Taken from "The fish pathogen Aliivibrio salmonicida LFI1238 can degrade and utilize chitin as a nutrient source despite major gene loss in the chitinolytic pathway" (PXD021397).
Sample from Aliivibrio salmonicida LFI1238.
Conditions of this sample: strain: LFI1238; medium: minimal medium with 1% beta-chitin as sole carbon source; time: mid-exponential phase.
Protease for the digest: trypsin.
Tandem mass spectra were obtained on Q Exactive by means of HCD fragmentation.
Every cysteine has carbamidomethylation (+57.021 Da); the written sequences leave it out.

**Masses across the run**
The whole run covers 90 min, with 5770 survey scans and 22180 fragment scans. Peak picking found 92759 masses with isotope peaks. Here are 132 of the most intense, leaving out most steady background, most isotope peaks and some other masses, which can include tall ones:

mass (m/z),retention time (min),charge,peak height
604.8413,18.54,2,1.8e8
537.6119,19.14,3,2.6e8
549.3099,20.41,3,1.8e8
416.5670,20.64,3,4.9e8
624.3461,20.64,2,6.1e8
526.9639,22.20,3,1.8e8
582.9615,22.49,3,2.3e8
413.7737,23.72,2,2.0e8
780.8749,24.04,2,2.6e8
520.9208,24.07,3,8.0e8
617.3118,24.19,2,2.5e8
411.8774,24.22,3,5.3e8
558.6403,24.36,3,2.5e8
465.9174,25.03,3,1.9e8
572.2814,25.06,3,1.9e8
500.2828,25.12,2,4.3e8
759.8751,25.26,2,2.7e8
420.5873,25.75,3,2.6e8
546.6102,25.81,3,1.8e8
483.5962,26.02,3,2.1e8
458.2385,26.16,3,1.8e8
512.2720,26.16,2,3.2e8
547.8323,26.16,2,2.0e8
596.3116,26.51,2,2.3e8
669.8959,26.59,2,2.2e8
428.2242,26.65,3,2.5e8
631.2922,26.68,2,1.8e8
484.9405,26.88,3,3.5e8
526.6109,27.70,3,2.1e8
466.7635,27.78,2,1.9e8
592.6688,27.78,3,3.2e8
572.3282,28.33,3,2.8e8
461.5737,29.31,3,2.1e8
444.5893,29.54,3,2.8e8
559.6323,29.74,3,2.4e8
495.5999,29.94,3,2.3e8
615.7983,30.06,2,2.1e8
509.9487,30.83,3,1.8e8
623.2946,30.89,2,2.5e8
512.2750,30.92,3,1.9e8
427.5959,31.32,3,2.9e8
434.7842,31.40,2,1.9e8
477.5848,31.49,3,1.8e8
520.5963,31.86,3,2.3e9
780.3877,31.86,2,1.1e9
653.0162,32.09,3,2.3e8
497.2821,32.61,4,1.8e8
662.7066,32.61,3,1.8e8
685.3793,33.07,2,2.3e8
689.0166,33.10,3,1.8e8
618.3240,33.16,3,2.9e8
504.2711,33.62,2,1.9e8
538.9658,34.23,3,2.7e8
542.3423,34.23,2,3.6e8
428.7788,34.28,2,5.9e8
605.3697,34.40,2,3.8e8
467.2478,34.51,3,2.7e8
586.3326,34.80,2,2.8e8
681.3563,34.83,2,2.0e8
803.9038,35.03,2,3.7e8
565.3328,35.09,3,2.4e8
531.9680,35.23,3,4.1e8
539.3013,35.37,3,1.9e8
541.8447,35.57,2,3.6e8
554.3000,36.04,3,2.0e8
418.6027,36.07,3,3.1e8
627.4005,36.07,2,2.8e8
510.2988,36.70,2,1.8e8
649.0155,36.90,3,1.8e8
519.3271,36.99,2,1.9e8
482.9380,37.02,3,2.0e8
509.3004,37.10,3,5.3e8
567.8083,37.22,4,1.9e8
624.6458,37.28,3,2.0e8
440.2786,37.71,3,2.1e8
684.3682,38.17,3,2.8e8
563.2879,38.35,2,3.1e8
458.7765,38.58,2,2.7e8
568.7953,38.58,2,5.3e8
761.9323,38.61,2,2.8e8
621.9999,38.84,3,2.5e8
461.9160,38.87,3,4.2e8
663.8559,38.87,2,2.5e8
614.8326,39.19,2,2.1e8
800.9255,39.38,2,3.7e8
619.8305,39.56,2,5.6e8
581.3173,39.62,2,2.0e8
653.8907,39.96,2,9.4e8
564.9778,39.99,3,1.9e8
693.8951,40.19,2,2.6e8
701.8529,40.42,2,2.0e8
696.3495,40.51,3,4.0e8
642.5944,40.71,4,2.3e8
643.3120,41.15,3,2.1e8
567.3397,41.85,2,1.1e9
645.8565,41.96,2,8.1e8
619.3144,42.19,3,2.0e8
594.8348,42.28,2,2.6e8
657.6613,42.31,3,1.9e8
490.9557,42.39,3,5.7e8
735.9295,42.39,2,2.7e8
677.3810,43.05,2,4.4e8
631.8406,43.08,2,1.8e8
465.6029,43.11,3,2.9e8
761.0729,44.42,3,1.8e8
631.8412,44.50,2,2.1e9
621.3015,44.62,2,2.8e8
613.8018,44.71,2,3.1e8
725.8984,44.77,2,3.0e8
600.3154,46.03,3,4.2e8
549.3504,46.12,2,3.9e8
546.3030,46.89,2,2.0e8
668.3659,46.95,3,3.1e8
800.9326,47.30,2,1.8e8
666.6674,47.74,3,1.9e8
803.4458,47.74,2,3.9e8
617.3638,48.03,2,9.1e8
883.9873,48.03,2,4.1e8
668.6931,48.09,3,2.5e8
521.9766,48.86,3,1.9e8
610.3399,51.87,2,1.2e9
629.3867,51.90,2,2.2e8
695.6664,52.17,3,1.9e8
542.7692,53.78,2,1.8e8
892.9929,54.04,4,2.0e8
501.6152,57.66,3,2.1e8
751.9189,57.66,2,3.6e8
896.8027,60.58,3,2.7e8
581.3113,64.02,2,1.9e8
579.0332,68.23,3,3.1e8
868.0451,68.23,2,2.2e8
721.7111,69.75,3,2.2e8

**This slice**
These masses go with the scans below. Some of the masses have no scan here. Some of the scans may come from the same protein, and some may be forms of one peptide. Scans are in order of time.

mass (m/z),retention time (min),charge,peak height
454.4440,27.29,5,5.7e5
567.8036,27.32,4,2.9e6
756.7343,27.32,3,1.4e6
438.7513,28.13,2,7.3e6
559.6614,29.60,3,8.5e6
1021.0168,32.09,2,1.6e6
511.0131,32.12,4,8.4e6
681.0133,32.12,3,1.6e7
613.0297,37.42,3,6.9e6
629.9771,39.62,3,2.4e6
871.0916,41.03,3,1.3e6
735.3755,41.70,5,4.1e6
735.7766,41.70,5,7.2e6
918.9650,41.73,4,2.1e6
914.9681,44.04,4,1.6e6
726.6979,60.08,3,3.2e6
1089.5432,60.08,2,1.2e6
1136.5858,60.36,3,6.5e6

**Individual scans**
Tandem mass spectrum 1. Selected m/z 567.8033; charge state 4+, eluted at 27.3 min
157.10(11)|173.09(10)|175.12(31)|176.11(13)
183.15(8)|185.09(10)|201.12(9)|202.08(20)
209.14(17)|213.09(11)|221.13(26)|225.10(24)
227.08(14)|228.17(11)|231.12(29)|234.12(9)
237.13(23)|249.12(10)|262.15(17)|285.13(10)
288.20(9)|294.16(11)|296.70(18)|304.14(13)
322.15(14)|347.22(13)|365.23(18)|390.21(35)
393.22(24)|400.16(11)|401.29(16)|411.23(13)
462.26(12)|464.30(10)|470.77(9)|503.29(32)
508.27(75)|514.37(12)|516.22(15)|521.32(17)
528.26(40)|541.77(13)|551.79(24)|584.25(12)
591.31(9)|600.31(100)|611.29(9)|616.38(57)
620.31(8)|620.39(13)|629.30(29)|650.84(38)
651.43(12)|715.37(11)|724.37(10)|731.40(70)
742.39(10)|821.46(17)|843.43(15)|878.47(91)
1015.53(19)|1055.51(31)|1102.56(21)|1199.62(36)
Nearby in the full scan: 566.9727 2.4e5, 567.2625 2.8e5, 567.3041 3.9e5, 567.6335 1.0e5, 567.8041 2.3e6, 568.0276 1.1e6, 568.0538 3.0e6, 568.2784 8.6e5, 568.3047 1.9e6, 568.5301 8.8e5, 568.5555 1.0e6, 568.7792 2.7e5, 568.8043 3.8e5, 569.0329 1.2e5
Rank 1: VKHVGVSNFTPSHFDLLQSR [confident]
Protein: Aldo/keto reductase (VSAL_II0467, B6ER90)
Ions assigned:
ion	m/z
int. VG	157.10
y1	175.12
int. PS	185.09
int. SN	202.08
int. HV-CO	209.14
int. FT-CO	221.13
int. SH	225.10
b2	228.17
int. HV	237.13
int. FT	249.12
y2	262.15
int. HF	285.13
int. HVG	294.16
int. PSH-H2O	304.14
int. PSH	322.15
b3-H2O	347.22
b3	365.23
y3	390.21
int. HVGV	393.22
int. HFD	400.16
b8^2+	411.23
b4	464.30
y4	503.29
y8^2+	508.27
b5	521.32
y9^2+	551.79
int. PSHFD	584.25
y10-H2O^2+	591.31
y10^2+	600.31
y5	616.38
b6	620.39
y11^2+	650.84
y12-H2O^2+	715.37
y12^2+	724.37
y6	731.40
b8	821.46
y7	878.47
y8	1015.53
y9	1102.56
y10	1199.62

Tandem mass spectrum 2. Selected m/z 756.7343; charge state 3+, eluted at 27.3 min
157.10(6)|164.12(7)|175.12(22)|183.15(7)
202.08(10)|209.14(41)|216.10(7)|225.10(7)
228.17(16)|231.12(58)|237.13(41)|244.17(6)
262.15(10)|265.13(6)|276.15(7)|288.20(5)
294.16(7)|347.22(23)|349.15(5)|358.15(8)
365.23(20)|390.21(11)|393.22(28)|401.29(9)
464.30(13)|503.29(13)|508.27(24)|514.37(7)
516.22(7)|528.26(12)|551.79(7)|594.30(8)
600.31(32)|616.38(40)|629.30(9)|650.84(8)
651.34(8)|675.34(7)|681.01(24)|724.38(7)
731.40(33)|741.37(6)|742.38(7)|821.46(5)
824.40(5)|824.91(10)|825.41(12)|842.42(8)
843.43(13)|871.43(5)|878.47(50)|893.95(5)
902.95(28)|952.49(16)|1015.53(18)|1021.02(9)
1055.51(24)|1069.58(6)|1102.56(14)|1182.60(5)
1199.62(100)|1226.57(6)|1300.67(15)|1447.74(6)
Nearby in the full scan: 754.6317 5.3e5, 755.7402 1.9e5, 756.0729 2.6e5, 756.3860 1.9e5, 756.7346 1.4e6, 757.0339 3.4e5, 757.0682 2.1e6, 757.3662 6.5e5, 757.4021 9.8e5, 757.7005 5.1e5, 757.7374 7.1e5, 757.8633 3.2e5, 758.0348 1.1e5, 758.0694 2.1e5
Same neutral mass as scan 1, at another charge and at about the same time. Shared peaks include scan 1's y7, y8, y8^2+, y9, y9^2+, y10, y10^2+ and y11^2+.
Rank 1: VKHVGVSNFTPSHFDLLQSR [confident]
Protein: Aldo/keto reductase (VSAL_II0467, B6ER90)
Ions assigned:
ion	m/z
int. VG	157.10
y1	175.12
int. SN	202.08
int. HV-CO	209.14
int. QS	216.10
int. SH	225.10
b2	228.17
int. HV	237.13
y2	262.15
int. HVG	294.16
b3-H2O	347.22
int. SNF	349.15
b3	365.23
y3	390.21
int. HVGV	393.22
b4	464.30
y4	503.29
y8^2+	508.27
y9^2+	551.79
y10^2+	600.31
y5	616.38
y11^2+	650.84
y11^2+ isotope	651.34
y18^3+	681.01
y6	731.40
b8	821.46
y14^2+	824.91
y14^2+ isotope	825.41
y7	878.47
y16-H2O^2+	893.95
y16^2+	902.95
y17^2+	952.49
y8	1015.53
y18^2+	1021.02
b10	1069.58
y9	1102.56
y10-NH3	1182.60
y10	1199.62
y11	1300.67
y12	1447.74

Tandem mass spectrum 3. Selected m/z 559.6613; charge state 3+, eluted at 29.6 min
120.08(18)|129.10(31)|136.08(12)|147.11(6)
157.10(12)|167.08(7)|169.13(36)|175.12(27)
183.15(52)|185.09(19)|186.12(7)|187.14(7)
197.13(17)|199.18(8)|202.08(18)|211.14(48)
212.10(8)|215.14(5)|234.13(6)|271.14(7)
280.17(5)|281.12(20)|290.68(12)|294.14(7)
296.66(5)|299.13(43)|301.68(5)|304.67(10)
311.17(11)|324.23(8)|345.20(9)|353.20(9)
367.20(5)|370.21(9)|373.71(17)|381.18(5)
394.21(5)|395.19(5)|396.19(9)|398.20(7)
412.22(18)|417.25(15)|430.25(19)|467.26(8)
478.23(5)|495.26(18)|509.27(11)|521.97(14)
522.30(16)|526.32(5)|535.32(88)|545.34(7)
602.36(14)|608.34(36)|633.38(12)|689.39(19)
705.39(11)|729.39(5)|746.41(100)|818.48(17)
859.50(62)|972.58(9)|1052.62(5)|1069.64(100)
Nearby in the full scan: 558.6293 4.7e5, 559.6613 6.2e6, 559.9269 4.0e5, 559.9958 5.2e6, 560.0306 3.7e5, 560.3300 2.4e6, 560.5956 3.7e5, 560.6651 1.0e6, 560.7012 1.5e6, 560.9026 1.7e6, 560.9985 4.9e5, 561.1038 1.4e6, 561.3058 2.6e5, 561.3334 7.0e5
Rank 1: LPSNPVPIIGSGKIER [fairly confident]; else PLSNPVPIIGSGKIER [doubtful]
Protein: Aldo/keto reductase (VSAL_II0467, B6ER90)
Ions assigned for the leading candidate:
ion	m/z
int. PS-CO	157.10
int. PS-H2O	167.08
int. PV-CO	169.13
y1	175.12
a2	183.15
int. PS	185.09
int. GK	186.12
int. PV	197.13
int. SN	202.08
b2	211.14
int. NP	212.10
b3-H2O	280.17
int. PSN-H2O	281.12
int. PSN	299.13
y5^2+	301.68
int. NPV	311.17
int. PII	324.23
y6^2+	345.20
y7^2+	373.71
b4-H2O	394.21
b4-NH3	395.19
int. PSNP	396.19
int. SNPV	398.20
b4	412.22
y3	417.25
y8^2+	430.25
int. PSNPV	495.26
b5	509.27
y15^3+	521.97
y15^3+ isotope	522.30
y10-H2O^2+	526.32
y10^2+	535.32
y4	545.34
y5	602.36
b6	608.34
y12^2+	633.38
y6	689.39
b7	705.39
y7-NH3	729.39
y7	746.41
b8	818.48
y8	859.50
y9	972.58
y10-NH3	1052.62
y10	1069.64

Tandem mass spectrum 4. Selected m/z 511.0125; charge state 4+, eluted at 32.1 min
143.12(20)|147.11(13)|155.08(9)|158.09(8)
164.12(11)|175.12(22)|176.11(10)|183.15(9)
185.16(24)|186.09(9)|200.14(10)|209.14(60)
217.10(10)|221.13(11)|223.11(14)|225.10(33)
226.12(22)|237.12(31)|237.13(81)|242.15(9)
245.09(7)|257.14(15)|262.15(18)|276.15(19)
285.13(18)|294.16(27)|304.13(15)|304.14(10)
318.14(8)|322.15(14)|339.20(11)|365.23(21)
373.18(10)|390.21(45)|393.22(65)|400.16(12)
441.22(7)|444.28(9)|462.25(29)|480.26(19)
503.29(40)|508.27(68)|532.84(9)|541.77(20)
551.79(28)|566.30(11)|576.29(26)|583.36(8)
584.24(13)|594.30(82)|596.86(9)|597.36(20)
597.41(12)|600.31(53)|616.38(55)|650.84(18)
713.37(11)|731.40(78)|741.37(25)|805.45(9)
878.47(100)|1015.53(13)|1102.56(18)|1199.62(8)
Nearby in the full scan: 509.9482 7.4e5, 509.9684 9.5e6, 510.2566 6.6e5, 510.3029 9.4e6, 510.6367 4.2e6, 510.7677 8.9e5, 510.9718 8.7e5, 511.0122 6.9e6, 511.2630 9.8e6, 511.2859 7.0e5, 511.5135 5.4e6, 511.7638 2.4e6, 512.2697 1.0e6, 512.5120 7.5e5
Compared with scan 2, this peptide measures about 227.16 Da lighter. The peaks in common include that scan's y7, y8, y8^2+, y9, y9^2+, y10, y10^2+ and y11^2+. Shifted by that mass: scan 2's b4 to 237.13 (b2 here), b8 to 594.30 (b6 here).
Rank 1: HVGVSNFTPSHFDLLQSR [confident]
Protein: Aldo/keto reductase (VSAL_II0467, B6ER90)
Ions assigned:
ion	m/z
y1-NH3	158.09
y1	175.12
a2	209.14
int. SH	225.10
b2	237.13
int. LQ	242.15
int. HF-CO	257.14
y2	262.15
b3-H2O	276.15
int. HF	285.13
b3	294.16
int. PSH-H2O	304.14
int. PSH	322.15
a4	365.23
y3-NH3	373.18
y3	390.21
b4	393.22
int. HFD	400.16
b5-H2O	462.25
b5	480.26
y4	503.29
y8^2+	508.27
y9^2+	551.79
a6	566.30
b6-H2O	576.29
int. PSHFD	584.24
b6	594.30
y10^2+	600.31
y5	616.38
y11^2+	650.84
a7	713.37
y6	731.40
b7	741.37
y7	878.47
y8	1015.53
y9	1102.56
y10	1199.62

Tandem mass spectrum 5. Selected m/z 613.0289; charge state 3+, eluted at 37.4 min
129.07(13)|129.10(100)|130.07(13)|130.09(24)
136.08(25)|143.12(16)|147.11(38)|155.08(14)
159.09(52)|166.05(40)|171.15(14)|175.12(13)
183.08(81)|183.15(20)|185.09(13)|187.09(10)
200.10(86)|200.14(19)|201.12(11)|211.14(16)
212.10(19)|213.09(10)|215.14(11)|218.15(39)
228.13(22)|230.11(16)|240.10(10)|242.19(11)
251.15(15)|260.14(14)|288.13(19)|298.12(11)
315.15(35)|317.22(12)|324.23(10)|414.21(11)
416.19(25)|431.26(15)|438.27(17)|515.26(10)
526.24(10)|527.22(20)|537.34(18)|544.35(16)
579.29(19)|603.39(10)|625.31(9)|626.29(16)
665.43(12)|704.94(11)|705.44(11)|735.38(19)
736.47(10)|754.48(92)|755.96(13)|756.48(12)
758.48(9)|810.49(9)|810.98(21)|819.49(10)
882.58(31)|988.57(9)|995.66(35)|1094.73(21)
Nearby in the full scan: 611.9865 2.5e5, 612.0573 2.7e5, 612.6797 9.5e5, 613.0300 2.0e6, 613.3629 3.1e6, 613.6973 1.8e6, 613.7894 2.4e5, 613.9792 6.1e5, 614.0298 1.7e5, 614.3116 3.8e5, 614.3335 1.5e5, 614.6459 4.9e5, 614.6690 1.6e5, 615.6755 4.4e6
Rank 1: AQQTWQVIKPILNVAK [confident]
Protein: Phosphohistidine phosphatase SixA (VSAL_I2165, B6EII0)
Ions assigned:
ion	m/z
y1-H2O	129.10
y1-NH3	130.09
y1	147.11
imm(W)	159.09
b2-NH3	183.08
int. PI-CO	183.15
b2	200.10
y2-H2O	200.14
y2-NH3	201.12
int. PI	211.14
int. QT-H2O	212.10
y2	218.15
int. QV	228.13
int. QT	230.11
int. IK	242.19
int. TW-CO	260.14
int. TW	288.13
int. WQ	315.15
y3	317.22
int. PIL	324.23
int. WQV	414.21
int. QTW	416.19
y4	431.26
int. PILN	438.27
int. TWQV	515.26
int. PILNV	537.34
y5	544.35
y11-NH3^2+	603.39
y12^2+	704.94
y12^2+ isotope	705.44
y7	754.48
y14-H2O^2+	810.49
y14-NH3^2+	810.98
y14^2+	819.49
y8	882.58
y9	995.66
y10	1094.73

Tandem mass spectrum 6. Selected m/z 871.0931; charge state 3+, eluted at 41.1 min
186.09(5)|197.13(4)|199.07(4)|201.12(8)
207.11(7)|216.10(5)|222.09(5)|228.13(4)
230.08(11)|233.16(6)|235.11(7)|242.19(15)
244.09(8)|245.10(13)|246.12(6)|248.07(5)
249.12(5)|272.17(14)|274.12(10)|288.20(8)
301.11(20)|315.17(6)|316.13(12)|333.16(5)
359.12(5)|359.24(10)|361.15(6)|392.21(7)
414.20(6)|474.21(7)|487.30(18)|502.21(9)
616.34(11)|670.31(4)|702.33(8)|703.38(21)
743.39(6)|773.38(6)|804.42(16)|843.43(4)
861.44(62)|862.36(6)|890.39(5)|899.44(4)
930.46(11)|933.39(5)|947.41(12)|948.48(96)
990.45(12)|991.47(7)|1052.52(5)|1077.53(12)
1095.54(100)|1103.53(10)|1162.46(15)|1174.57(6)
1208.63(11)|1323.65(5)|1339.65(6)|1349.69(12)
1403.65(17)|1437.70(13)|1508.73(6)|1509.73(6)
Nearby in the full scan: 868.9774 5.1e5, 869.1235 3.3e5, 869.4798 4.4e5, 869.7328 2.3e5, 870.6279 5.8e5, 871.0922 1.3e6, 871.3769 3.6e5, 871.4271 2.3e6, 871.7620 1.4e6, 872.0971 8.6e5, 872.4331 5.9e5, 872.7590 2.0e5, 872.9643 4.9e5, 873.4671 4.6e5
Rank 1: IKPM(ox)AWSCLAGGDIFSGTSEQAIR [confident]
Protein: Aldo/keto reductase (VSAL_II0467, B6ER90)
Ions assigned:
ion	m/z
int. AGG	186.09
int. FS-CO	207.11
int. GGD	230.08
int. FS	235.11
b2	242.19
int. PM(ox)	245.10
int. WS-CO	246.12
int. SC	248.07
int. WS	274.12
y2	288.20
int. AGGD	301.11
int. PM(ox)A	316.13
y3	359.24
int. SCL	361.15
y4	487.30
int. PM(ox)AW	502.21
y5	616.34
b13^2+	702.33
y6	703.38
b6	743.39
y7	804.42
y8-H2O	843.43
y8	861.44
y9-H2O	930.46
y9	948.48
b8	990.45
y10-H2O	1077.53
y10	1095.54
b9	1103.53
b10	1174.57
y11	1208.63
y12	1323.65
b13-CH4SO	1339.65
b13	1403.65
y14	1437.70
y15	1508.73
y15 isotope	1509.73

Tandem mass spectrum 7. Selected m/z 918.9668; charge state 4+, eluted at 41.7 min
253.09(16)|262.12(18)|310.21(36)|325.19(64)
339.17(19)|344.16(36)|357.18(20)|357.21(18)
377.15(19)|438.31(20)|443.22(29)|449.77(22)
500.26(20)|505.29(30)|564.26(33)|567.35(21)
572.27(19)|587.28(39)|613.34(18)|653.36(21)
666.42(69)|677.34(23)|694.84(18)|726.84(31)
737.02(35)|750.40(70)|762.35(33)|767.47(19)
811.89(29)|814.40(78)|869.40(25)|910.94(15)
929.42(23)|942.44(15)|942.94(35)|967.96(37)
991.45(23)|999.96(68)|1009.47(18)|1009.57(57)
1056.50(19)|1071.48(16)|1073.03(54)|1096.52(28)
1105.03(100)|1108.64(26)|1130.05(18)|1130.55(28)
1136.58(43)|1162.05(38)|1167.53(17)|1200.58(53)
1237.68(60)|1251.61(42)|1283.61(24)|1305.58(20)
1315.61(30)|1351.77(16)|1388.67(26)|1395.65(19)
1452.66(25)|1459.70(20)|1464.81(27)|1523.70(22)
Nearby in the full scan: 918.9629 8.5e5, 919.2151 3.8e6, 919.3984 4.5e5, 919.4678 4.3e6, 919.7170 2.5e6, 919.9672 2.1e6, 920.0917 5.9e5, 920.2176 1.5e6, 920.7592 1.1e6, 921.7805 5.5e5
Rank 1: LDKPLVTNQVEINPLNFDVAHDGTLDHLQM(ox)NR [confident]
Protein: Aldo/keto reductase (VSAL_II0467, B6ER90)
Ions assigned:
ion	m/z
int. HD	253.09
int. NF	262.12
int. PLV	310.21
int. INP	325.19
int. QVE-H2O	339.17
int. TNQ	344.16
int. QVE	357.18
b3	357.21
int. NFD	377.15
int. KPLV	438.31
int. VTNQ	443.22
y4-CH4SO	500.26
b9^2+	505.29
y4	564.26
b5	567.35
int. PLNFD	587.28
y5-CH4SO	613.34
int. PLVTNQ	653.36
b6	666.42
y5	677.34
y12-CH4SO^2+	694.84
y12^2+	726.84
y19^3+	737.02
y6-CH4SO	750.40
y13^2+	762.35
b7	767.47
y14^2+	811.89
y6	814.40
y15^2+	869.40
y16-CH4SO^2+	910.94
y7	929.42
y16^2+	942.94
y17-CH4SO^2+	967.96
y17-NH3^2+	991.45
y17^2+	999.96
b9	1009.57
y18^2+	1056.50
y19-CH4SO^2+	1073.03
y19-NH3^2+	1096.52
y19^2+	1105.03
b10	1108.64
y20-CH4SO^2+	1130.05
y20-CH4SO^2+ isotope	1130.55
y10-CH4SO	1136.58
y20^2+	1162.05
y10	1200.58
b11	1237.68
y11-CH4SO	1251.61
y11	1315.61
y12-CH4SO	1388.67
y12	1452.66
y13-CH4SO	1459.70
b13	1464.81
y13	1523.70

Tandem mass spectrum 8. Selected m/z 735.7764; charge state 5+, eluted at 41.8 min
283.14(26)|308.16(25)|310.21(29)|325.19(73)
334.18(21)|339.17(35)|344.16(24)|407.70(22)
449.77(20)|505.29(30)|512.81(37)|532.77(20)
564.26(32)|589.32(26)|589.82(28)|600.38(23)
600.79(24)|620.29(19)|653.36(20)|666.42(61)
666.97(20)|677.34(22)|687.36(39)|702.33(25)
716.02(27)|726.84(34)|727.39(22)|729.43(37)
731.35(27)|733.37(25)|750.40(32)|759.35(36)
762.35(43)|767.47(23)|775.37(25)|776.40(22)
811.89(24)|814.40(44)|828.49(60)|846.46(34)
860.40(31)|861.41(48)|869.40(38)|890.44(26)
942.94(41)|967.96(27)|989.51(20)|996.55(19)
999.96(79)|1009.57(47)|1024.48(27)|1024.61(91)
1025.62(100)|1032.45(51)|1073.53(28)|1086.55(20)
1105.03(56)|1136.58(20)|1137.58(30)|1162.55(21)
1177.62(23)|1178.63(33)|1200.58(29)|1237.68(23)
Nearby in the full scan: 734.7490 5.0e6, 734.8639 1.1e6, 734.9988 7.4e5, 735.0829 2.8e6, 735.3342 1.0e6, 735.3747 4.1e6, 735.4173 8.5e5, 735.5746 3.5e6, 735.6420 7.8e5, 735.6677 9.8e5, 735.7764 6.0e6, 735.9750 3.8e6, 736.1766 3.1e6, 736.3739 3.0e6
Rank 1: LDKPLVTNQVEINPLNFDVAHDGTLDHLQM(ox)NR selected as M+2 [fairly confident]; else LDKPLVTNQVEIN(deam)PLNFDVAHDGTLDHLQM(ox)NR selected as M+1 [doubtful]
Protein: Aldo/keto reductase (VSAL_II0467, B6ER90)
Ions assigned for the leading candidate:
ion	m/z
int. PLV	310.21
int. INP	325.19
int. TNQ	344.16
y6^2+	407.70
b9^2+	505.29
y4	564.26
y10^2+	600.79
int. PLVTNQ	653.36
b6	666.42
y17^3+	666.97
y5	677.34
y12^2+	726.84
y6-CH4SO	750.40
y13^2+	762.35
b7	767.47
y14^2+	811.89
y6	814.40
y15-H2O^2+	860.40
y15^2+	869.40
y16^2+	942.94
y17-CH4SO^2+	967.96
y17^2+	999.96
b9	1009.57
y19^2+	1105.03
y10-CH4SO	1136.58
y10-CH4SO isotope	1137.58
y10	1200.58
b11	1237.68

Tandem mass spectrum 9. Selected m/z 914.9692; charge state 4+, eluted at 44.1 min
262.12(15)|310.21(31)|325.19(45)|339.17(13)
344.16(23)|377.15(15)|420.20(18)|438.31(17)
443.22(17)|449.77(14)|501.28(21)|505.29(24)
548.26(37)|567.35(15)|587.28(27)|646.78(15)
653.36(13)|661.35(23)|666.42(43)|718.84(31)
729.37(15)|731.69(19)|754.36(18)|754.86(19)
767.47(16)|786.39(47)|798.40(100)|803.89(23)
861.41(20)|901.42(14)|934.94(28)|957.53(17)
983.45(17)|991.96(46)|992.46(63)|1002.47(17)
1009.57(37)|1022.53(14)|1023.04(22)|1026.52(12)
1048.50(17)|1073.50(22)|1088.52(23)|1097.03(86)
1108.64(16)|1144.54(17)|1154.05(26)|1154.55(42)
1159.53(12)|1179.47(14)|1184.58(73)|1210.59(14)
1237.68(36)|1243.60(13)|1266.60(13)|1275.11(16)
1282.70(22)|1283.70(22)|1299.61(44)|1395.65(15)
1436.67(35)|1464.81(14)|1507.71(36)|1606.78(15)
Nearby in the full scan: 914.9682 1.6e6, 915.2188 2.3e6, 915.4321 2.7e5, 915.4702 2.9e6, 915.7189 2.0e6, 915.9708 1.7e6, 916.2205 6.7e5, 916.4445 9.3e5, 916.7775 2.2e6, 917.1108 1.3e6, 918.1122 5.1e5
Compared with scan 7, this peptide measures about 15.99 Da lighter. Recurring here: scan 7's b5, b6, b7, b9, b9^2+, b10, b11 and b13. Moved by the same mass: that scan's y4 to 548.26, y5 to 661.35, y6 to 798.40, y10 to 1184.58, y11 to 1299.61.
Rank 1: LDKPLVTNQVEINPLNFDVAHDGTLDHLQMNR [confident]
Protein: Aldo/keto reductase (VSAL_II0467, B6ER90)
Ions assigned:
ion	m/z
int. NF	262.12
int. PLV	310.21
int. INP	325.19
int. TNQ	344.16
int. NFD	377.15
y3	420.20
int. KPLV	438.31
int. VTNQ	443.22
b9^2+	505.29
y4	548.26
b5	567.35
int. PLNFD	587.28
int. PLVTNQ	653.36
y5	661.35
b6	666.42
y12^2+	718.84
y19^3+	731.69
y13^2+	754.36
y13^2+ isotope	754.86
b7	767.47
y6	798.40
y14^2+	803.89
y15^2+	861.41
y16^2+	934.94
y17-NH3^2+	983.45
y17^2+	991.96
y17^2+ isotope	992.46
b9	1009.57
y8	1026.52
y18^2+	1048.50
y19-NH3^2+	1088.52
y19^2+	1097.03
b10	1108.64
y20^2+	1154.05
y20^2+ isotope	1154.55
y10	1184.58
y21^2+	1210.59
b11	1237.68
y22-NH3^2+	1266.60
y22^2+	1275.11
y11	1299.61
y12	1436.67
b13	1464.81
y13	1507.71
y14	1606.78

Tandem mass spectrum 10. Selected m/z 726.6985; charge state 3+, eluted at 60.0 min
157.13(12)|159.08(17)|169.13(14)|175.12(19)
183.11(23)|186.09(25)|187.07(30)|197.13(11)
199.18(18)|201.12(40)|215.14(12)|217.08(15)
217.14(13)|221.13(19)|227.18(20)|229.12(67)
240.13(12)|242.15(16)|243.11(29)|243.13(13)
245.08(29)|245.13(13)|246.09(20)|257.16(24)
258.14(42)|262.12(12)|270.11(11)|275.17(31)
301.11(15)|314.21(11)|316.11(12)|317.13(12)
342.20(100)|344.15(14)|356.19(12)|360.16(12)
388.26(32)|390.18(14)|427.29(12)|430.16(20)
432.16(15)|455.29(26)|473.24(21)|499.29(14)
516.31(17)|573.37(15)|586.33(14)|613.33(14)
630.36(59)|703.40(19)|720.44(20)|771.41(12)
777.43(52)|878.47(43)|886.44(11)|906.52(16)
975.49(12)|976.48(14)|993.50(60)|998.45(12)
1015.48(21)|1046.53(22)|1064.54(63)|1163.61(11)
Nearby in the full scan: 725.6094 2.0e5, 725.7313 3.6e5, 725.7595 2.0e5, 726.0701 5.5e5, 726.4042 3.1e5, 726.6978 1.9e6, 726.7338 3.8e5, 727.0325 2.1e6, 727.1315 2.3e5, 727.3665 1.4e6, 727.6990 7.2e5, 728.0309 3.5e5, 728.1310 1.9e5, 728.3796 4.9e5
Rank 1: LDILMNADEVADTFNQLQK [confident]
Protein: Aldo/keto reductase (VSAL_II0467, B6ER90)
Ions assigned:
ion	m/z
int. AD-CO	159.08
int. NA	186.09
int. AD	187.07
int. IL-CO	199.18
a2	201.12
int. DT	217.08
int. LM-CO	217.14
int. IL	227.18
b2	229.12
int. QL	242.15
int. NQ	243.11
int. DE	245.08
int. LM	245.13
int. MN	246.09
y2-H2O	257.16
y2-NH3	258.14
int. FN	262.12
y2	275.17
int. NAD	301.11
a3	314.21
int. ADE	316.11
int. MNA	317.13
b3	342.20
int. DEV	344.15
int. NQL	356.19
y3	388.26
int. FNQ	390.18
a4	427.29
int. NADE	430.16
int. MNAD	432.16
b4	455.29
int. DILM	473.24
y4-NH3	499.29
y4	516.31
b5	586.33
y5-NH3	613.33
y5	630.36
b7	771.41
y6	777.43
y7	878.47
b8	886.44
y17^2+	975.49
y8	993.50
b9-NH3	998.45
b9	1015.48
y9-H2O	1046.53
y9	1064.54
y10	1163.61

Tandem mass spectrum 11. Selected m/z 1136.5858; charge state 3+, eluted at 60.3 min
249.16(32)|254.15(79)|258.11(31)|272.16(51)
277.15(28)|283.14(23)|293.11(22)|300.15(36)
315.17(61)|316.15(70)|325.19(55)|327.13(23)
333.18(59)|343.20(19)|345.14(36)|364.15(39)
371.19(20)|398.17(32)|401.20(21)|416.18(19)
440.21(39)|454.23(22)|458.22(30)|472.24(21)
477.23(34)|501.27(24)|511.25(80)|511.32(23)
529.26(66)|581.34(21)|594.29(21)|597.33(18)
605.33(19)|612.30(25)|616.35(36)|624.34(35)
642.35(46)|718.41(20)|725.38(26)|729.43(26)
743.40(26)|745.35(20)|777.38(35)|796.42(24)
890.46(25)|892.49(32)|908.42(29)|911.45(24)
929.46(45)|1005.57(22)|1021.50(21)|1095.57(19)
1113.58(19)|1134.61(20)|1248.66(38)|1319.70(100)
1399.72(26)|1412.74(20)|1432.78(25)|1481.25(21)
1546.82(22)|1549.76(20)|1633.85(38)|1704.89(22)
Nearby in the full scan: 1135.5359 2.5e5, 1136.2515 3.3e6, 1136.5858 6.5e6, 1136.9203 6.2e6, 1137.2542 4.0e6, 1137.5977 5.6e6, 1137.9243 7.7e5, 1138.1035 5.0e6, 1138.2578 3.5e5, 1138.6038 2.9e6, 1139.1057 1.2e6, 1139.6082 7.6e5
Rank 1: no reliable match

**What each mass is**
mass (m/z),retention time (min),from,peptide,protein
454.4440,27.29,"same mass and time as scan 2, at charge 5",VKHVGVSNFTPSHFDLLQSR,Aldo/keto reductase (B6ER90)
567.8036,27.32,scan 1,VKHVGVSNFTPSHFDLLQSR,Aldo/keto reductase (B6ER90)
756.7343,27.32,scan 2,VKHVGVSNFTPSHFDLLQSR,Aldo/keto reductase (B6ER90)
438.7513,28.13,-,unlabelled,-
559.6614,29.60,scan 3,LPSNPVPIIGSGKIER,Aldo/keto reductase (B6ER90)
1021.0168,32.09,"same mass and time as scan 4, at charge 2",HVGVSNFTPSHFDLLQSR,Aldo/keto reductase (B6ER90)
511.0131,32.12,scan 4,HVGVSNFTPSHFDLLQSR,Aldo/keto reductase (B6ER90)
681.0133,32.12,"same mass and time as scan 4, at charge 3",HVGVSNFTPSHFDLLQSR,Aldo/keto reductase (B6ER90)
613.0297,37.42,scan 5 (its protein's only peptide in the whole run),AQQTWQVIKPILNVAK,Phosphohistidine phosphatase SixA (B6EII0) (rests on one peptide)
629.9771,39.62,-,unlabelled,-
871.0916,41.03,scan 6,IKPM(ox)AWSCLAGGDIFSGTSEQAIR,Aldo/keto reductase (B6ER90)
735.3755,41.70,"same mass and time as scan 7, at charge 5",LDKPLVTNQVEINPLNFDVAHDGTLDHLQM(ox)NR,Aldo/keto reductase (B6ER90)
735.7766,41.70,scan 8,LDKPLVTNQVEINPLNFDVAHDGTLDHLQM(ox)NR selected as M+2,Aldo/keto reductase (B6ER90)
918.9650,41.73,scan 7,LDKPLVTNQVEINPLNFDVAHDGTLDHLQM(ox)NR,Aldo/keto reductase (B6ER90)
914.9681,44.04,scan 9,LDKPLVTNQVEINPLNFDVAHDGTLDHLQMNR,Aldo/keto reductase (B6ER90)
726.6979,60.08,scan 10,LDILMNADEVADTFNQLQK,Aldo/keto reductase (B6ER90)
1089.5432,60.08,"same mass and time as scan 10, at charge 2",LDILMNADEVADTFNQLQK,Aldo/keto reductase (B6ER90)
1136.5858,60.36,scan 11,unlabelled,-

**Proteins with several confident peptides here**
- Scans 1, 2, 3, 4, 6, 7, 8, 9 and 10: 6 peptides of Aldo/keto reductase (VSAL_II0467, B6ER90). These scans cover residues 131-149, 153-228 and 256-271 of its 301 residues.